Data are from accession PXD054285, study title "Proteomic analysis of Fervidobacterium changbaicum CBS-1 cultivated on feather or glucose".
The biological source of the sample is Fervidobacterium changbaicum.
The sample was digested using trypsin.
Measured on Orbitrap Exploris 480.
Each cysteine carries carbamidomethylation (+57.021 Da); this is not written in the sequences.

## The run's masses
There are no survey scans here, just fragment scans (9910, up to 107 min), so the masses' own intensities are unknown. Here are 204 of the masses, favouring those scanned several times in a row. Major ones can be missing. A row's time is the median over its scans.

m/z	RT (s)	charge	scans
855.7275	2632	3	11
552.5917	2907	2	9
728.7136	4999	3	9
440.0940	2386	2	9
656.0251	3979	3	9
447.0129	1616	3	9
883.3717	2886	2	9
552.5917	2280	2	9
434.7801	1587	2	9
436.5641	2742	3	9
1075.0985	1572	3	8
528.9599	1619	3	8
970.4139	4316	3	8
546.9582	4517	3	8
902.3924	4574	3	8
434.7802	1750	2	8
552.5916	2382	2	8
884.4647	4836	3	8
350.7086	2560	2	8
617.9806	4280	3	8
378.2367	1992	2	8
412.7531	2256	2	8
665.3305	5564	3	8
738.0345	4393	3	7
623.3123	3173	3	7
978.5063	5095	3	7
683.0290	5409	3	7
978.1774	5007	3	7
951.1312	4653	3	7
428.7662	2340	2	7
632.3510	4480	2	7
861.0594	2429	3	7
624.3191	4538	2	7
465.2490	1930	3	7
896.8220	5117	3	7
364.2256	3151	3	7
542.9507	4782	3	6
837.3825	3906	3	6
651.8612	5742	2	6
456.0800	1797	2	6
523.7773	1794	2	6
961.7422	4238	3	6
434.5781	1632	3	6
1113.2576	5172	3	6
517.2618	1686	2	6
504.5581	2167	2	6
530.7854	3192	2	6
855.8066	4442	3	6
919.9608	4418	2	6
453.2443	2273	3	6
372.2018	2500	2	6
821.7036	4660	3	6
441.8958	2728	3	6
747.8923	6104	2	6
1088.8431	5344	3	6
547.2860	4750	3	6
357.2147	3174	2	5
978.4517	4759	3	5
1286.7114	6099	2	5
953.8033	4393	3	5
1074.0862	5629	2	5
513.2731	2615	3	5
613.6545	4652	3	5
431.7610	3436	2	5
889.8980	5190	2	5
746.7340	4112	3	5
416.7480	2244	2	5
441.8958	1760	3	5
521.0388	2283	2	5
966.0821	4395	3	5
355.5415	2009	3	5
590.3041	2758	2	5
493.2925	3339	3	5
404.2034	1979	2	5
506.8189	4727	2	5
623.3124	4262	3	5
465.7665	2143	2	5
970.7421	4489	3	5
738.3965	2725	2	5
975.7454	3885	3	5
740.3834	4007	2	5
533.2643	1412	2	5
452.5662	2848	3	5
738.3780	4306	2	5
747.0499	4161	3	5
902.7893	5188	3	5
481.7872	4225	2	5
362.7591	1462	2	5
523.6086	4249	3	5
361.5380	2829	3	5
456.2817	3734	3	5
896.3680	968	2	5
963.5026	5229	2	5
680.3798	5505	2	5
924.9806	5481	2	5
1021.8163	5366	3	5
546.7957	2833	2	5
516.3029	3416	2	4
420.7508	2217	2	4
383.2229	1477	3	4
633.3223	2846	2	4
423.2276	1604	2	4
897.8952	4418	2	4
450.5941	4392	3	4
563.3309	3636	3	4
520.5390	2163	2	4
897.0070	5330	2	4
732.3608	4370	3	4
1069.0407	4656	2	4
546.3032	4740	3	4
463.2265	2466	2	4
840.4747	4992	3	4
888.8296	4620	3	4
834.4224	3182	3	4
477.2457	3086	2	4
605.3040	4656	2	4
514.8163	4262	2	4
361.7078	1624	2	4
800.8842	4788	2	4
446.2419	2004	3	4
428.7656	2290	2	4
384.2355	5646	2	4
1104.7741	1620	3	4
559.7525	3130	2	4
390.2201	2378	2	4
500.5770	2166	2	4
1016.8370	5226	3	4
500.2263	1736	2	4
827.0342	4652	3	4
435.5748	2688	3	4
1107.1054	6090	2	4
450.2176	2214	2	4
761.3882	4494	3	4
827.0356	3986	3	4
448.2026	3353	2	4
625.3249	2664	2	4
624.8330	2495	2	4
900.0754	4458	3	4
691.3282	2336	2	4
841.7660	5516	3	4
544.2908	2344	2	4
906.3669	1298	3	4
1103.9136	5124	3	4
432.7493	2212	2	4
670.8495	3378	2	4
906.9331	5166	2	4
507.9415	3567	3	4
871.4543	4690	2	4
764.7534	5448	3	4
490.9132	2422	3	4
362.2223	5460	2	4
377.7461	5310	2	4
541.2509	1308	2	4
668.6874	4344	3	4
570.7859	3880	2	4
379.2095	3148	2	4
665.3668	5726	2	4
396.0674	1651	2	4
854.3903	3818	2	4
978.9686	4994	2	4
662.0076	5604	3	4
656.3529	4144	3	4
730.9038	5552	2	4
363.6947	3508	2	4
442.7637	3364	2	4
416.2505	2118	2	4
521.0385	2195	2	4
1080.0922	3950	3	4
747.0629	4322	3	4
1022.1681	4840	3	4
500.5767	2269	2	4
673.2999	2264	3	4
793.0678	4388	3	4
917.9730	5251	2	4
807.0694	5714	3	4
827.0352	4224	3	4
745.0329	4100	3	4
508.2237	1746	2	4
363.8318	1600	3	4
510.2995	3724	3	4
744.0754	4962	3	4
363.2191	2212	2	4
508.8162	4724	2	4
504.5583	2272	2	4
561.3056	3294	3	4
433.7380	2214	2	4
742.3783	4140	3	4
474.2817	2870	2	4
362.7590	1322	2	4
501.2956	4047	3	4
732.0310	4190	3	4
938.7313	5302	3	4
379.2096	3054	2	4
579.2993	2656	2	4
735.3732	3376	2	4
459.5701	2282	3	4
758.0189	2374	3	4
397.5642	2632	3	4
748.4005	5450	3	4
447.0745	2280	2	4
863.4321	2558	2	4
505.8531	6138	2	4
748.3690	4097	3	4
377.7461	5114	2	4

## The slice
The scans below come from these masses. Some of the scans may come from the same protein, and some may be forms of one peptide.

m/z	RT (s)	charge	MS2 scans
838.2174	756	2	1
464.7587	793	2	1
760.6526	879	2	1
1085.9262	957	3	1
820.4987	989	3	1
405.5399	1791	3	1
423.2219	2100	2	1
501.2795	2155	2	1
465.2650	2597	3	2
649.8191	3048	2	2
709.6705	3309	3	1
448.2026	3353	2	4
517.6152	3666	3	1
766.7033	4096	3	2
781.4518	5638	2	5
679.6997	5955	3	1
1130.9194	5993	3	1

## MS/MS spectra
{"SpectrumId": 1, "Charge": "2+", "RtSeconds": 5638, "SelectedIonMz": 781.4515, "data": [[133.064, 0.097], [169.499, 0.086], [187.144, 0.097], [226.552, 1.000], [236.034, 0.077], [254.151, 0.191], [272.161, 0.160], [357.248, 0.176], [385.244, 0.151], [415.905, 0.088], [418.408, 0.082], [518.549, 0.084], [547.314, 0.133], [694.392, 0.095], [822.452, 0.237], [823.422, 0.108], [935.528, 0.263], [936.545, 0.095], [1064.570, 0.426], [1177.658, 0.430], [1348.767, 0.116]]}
Peptide: LTGIIEIQFGTTIR
Match probability: 50%
Next best: LTGIIEIQFGTTLR [50%]
Protein: 4Fe-4S dicluster domain-containing protein (CBS1_01715, A0ABX5QUE9)
Ion assignments (best match): 1177.658 [y10+], 1064.570 [y9+], 935.528 [y8+], 822.452 [y7+], 254.151 [b3-H2O+], 357.248 [a4+], 272.161 [b3+], 385.244 [b4+], 547.314 [y5+], 187.144 [a2+], 694.392 [y6+]

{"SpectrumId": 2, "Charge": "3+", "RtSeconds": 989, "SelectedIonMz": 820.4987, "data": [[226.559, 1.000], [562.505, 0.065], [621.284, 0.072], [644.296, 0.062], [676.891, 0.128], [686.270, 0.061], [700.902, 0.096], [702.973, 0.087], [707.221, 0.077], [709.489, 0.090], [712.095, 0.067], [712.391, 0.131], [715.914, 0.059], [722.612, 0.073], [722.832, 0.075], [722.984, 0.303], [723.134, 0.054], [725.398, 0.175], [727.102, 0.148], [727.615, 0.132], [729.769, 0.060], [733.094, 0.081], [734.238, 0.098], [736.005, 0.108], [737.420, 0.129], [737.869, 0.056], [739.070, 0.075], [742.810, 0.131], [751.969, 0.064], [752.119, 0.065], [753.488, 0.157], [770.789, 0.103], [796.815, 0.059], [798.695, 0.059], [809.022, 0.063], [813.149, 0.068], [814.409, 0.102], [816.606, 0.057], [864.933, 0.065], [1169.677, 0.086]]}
Peptide: no reliable match

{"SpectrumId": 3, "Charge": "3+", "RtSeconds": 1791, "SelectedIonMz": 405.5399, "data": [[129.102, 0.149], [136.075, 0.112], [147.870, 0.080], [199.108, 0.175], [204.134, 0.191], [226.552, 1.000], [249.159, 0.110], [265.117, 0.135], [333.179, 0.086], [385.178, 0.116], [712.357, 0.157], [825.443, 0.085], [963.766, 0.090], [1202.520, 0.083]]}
Peptide: PEYIEHIEGK
Match probability: 99%
Protein: 4Fe-4S dicluster domain-containing protein (CBS1_01715, A0ABX5QUE9)
Ion assignments: 204.134 [y2+], 199.108 [a2+], 712.357 [y6+], 129.102 [y1-H2O+], 385.178 [b6++], 136.075 [imm(Y)], 333.179 [y3+], 825.443 [y7+]

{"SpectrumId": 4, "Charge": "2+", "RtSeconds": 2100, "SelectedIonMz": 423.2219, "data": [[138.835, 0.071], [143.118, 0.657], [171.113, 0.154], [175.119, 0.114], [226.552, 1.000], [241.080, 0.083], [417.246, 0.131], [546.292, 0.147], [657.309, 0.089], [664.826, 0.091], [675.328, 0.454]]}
Peptide: VAENVGEK
Match probability: 75%
Protein: MFS transporter (CBS1_09115, A0ABX5QUU6), if the peptide is right
Ion assignments: 143.118 [a2+], 675.328 [y6+], 171.113 [b2+], 546.292 [y5+], 657.309 [y6-H2O+]

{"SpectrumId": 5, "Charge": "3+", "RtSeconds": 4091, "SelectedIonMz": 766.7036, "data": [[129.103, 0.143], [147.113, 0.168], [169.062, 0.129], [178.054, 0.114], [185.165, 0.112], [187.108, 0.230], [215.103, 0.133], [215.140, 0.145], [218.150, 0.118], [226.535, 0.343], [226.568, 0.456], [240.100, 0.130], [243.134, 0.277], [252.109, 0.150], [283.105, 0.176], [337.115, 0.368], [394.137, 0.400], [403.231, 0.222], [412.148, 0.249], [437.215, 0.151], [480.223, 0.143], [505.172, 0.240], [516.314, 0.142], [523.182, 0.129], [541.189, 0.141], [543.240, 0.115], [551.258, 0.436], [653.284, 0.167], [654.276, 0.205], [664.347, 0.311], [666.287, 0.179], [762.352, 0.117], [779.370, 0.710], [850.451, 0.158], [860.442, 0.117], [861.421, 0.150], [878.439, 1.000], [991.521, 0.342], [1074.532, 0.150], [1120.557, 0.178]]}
Peptide: no peptide assigned

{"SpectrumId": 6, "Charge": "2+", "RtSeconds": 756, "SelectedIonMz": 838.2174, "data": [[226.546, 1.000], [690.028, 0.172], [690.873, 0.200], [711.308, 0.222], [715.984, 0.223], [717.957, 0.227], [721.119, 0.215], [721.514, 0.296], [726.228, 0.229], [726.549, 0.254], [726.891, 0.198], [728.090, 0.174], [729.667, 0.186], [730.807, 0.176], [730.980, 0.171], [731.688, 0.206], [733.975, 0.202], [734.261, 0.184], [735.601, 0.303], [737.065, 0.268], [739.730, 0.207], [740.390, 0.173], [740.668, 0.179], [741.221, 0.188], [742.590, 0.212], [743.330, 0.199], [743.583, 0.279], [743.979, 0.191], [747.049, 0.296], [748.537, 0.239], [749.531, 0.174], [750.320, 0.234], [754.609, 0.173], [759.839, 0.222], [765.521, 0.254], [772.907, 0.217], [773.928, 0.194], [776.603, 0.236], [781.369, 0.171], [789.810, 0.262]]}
Peptide: unassigned

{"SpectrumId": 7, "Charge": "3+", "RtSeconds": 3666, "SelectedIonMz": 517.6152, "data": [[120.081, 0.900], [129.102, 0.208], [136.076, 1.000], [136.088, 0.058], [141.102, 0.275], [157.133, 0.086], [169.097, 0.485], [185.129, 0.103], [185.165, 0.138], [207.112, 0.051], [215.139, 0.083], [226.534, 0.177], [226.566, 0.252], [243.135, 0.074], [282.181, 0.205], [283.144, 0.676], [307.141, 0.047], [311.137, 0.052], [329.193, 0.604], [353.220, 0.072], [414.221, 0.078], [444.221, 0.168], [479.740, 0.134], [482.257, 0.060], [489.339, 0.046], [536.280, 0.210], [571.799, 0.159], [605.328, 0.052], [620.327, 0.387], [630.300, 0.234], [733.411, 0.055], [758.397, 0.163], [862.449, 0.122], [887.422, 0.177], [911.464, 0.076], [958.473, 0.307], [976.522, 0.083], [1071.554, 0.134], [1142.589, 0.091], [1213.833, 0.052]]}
Peptide: VLESFLEEDTLKK
Match probability: 90%
Protein: Type II and III secretion system protein (CBS1_02350, A0ABX5QUK4)
Ion assignments: 120.081 [imm(F)], 129.102 [y1-H2O+], 185.165 [a2+], 862.449 [y7+], 733.411 [y6+], 605.328 [y10++], 489.339 [y4+]
Likely also present: FYPALAEKWDGPR (3+), giving 311.137 [b2+], 329.193 [y3+], 444.221 [y4+], 630.300 [y5+], 758.397 [y6+], 958.473 [y8+], 1071.554 [y9+], 1142.589 [y10+]

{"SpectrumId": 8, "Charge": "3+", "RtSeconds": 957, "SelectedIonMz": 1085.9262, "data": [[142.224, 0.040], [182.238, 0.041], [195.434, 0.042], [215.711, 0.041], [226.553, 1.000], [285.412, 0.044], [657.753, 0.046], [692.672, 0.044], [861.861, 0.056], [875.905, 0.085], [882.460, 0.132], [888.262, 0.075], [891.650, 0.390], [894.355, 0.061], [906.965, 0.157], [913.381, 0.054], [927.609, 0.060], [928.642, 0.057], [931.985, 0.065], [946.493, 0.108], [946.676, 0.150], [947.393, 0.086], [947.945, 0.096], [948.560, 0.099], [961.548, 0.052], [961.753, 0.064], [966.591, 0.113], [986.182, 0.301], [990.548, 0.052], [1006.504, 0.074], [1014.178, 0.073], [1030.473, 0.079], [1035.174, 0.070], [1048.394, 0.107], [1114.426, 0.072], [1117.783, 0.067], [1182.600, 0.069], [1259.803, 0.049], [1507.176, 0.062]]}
Peptide: unidentified

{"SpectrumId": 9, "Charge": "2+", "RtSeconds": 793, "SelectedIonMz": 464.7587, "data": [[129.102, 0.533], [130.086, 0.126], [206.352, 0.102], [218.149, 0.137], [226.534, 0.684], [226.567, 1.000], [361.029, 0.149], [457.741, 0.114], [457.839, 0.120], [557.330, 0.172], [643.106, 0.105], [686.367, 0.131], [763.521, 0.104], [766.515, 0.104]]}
Peptide: GGKEPLEAK
Match probability: 90%
Protein: Iron ABC transporter substrate-binding protein (CBS1_07580, A0ABX5QUD5)
Ion assignments: 129.102 [y1-H2O+], 557.330 [y5+], 218.149 [y2+], 686.367 [y6+], 130.086 [y1-NH3+]

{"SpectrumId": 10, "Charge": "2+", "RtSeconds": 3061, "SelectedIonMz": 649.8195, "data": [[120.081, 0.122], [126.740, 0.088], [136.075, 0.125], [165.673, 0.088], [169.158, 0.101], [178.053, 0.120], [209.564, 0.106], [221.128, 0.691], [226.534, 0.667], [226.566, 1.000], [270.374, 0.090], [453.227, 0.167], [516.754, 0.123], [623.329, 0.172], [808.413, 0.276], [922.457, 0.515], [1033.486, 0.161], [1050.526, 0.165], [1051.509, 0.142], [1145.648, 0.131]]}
Peptide: TFQNGQAVFMR
Match probability: 99%
Protein: ABC transporter substrate-binding protein (CBS1_00235, A0ABX5QVM0)
Ion assignments: 221.128 [a2+], 922.457 [y8+], 808.413 [y7+], 623.329 [y5+], 453.227 [y3+], 1033.486 [y9-NH3+], 120.081 [imm(F)]

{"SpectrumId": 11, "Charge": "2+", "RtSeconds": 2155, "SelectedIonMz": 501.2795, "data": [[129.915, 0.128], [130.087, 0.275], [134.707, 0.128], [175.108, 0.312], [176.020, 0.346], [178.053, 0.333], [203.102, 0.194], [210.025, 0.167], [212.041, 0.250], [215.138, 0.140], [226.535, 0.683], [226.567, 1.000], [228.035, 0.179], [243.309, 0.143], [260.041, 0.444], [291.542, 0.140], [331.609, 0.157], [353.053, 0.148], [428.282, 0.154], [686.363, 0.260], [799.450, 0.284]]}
Peptide: TTLEEPLAK
Match probability: 75%
Protein: Iron ABC transporter substrate-binding protein (CBS1_07580, A0ABX5QUD5), if the peptide is right
Ion assignments: 175.108 [a2+], 799.450 [y7+], 130.087 [y1-NH3+], 686.363 [y6+], 203.102 [b2+], 428.282 [y4+]

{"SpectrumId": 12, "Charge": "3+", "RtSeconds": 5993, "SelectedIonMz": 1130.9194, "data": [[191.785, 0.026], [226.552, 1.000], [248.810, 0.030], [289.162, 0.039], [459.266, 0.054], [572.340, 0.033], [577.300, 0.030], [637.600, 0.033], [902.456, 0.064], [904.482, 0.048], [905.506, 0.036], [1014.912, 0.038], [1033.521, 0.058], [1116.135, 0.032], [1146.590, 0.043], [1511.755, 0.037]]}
Peptide: AYLADAIGTVAGALFGTSTVTTYIESSTGIAVGGR
Match probability: 60%
Ion assignments: 1033.521 [y11+], 459.266 [y5+], 904.482 [y10+], 1146.590 [y12+], 289.162 [y3+], 1511.755 [y15+], 572.340 [y6+]

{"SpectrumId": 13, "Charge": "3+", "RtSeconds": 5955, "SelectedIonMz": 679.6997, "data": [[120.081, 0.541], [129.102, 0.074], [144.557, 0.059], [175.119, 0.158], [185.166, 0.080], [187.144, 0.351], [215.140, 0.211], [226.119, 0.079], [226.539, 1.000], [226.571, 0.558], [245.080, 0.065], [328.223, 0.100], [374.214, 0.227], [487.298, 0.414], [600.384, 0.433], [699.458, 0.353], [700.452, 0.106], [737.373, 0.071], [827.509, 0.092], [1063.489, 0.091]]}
Peptide: TILGFMGVEDFQVILAQR
Match probability: 90%
Ion assignments: 120.081 [imm(F)], 600.384 [y5+], 487.298 [y4+], 699.458 [y6+], 187.144 [a2+], 374.214 [y3+], 215.140 [b2+], 175.119 [y1+], 328.223 [b3+], 827.509 [y7+]

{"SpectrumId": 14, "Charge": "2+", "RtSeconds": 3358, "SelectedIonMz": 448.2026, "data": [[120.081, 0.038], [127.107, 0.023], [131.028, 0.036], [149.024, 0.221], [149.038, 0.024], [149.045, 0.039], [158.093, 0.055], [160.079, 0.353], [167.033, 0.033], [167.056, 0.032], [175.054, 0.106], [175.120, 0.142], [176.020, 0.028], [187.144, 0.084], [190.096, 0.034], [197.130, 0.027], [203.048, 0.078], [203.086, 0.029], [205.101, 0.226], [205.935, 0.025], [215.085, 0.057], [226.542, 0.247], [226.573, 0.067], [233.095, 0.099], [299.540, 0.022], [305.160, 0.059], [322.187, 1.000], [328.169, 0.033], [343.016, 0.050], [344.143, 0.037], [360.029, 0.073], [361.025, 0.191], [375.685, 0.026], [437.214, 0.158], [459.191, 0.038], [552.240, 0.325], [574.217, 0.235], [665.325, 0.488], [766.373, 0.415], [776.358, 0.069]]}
Peptide: M(+15.99)PVDDFR
Match probability: 98%
Ion assignments: 322.187 [y2+], 552.240 [y4+], 574.217 [b5+], 437.214 [y3+], 175.120 [y1+], 305.160 [y2-NH3+], 158.093 [y1-NH3+], 120.081 [imm(F)], 459.191 [b4+]

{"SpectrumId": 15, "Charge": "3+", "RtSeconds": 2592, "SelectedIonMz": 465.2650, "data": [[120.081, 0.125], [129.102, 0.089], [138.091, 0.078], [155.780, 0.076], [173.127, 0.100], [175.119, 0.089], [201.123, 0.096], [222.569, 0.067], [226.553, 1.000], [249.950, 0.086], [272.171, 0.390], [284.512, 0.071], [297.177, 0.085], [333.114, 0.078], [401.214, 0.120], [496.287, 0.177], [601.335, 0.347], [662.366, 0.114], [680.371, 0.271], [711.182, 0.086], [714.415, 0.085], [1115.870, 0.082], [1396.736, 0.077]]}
Peptide: RIEPPSNDPKLK
Match probability: 75%
Ion assignments: 680.371 [b6+], 496.287 [b4+], 662.366 [b6-H2O+], 129.102 [y1-H2O+], 297.177 [b5++], 714.415 [y6+]

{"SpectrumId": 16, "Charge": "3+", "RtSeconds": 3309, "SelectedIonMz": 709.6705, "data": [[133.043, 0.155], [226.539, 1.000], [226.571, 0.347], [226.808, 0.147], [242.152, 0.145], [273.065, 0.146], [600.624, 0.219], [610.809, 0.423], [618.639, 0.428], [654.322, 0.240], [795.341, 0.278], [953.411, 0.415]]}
Peptide: LQQPSVYVCVGTGCTASGSR
Match probability: 60%
Ion assignments: 953.411 [y10+], 795.341 [y8+], 133.043 [imm(C(cam))], 242.152 [b2+]

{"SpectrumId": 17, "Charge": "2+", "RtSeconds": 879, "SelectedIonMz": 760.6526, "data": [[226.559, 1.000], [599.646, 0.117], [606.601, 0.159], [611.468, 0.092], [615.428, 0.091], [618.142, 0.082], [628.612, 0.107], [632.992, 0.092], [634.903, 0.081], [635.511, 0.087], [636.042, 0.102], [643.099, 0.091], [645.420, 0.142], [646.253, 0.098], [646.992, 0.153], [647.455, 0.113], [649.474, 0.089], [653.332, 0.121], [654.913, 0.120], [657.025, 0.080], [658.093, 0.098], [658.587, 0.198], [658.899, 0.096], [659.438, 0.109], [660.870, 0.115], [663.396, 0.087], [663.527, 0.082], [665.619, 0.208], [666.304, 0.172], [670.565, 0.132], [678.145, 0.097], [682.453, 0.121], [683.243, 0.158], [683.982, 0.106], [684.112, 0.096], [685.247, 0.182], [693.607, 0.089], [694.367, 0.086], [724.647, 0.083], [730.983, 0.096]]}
Peptide: no reliable match

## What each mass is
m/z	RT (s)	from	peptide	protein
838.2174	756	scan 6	unknown	-
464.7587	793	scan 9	GGKEPLEAK	Iron ABC transporter substrate-binding protein (A0ABX5QUD5)
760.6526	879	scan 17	unknown	-
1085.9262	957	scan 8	unknown	-
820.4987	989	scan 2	unknown	-
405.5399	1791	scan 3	PEYIEHIEGK	4Fe-4S dicluster domain-containing protein (A0ABX5QUE9)
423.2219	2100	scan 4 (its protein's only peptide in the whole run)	VAENVGEK (uncertain)	MFS transporter (A0ABX5QUU6), if the peptide is right (rests on one peptide)
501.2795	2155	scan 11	TTLEEPLAK (uncertain)	Iron ABC transporter substrate-binding protein (A0ABX5QUD5), if the peptide is right
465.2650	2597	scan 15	RIEPPSNDPKLK (uncertain)	-
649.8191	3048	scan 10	TFQNGQAVFMR	ABC transporter substrate-binding protein (A0ABX5QVM0)
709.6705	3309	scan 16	LQQPSVYVCVGTGCTASGSR (uncertain)	-
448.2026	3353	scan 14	M(+15.99)PVDDFR	-
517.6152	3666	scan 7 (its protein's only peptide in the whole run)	VLESFLEEDTLKK	Type II and III secretion system protein (A0ABX5QUK4) (rests on one peptide)
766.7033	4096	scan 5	unknown	-
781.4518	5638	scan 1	LTGIIEIQFGTTIR (I or L uncertain)	4Fe-4S dicluster domain-containing protein (A0ABX5QUE9)
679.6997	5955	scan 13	TILGFMGVEDFQVILAQR	-
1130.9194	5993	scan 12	AYLADAIGTVAGALFGTSTVTTYIESSTGIAVGGR (uncertain)	-

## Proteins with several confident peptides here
- Scans 1 and 3: 2 peptides of 4Fe-4S dicluster domain-containing protein (CBS1_01715, A0ABX5QUE9). These scans cover residues 389-402 and 547-556 of its 624 residues.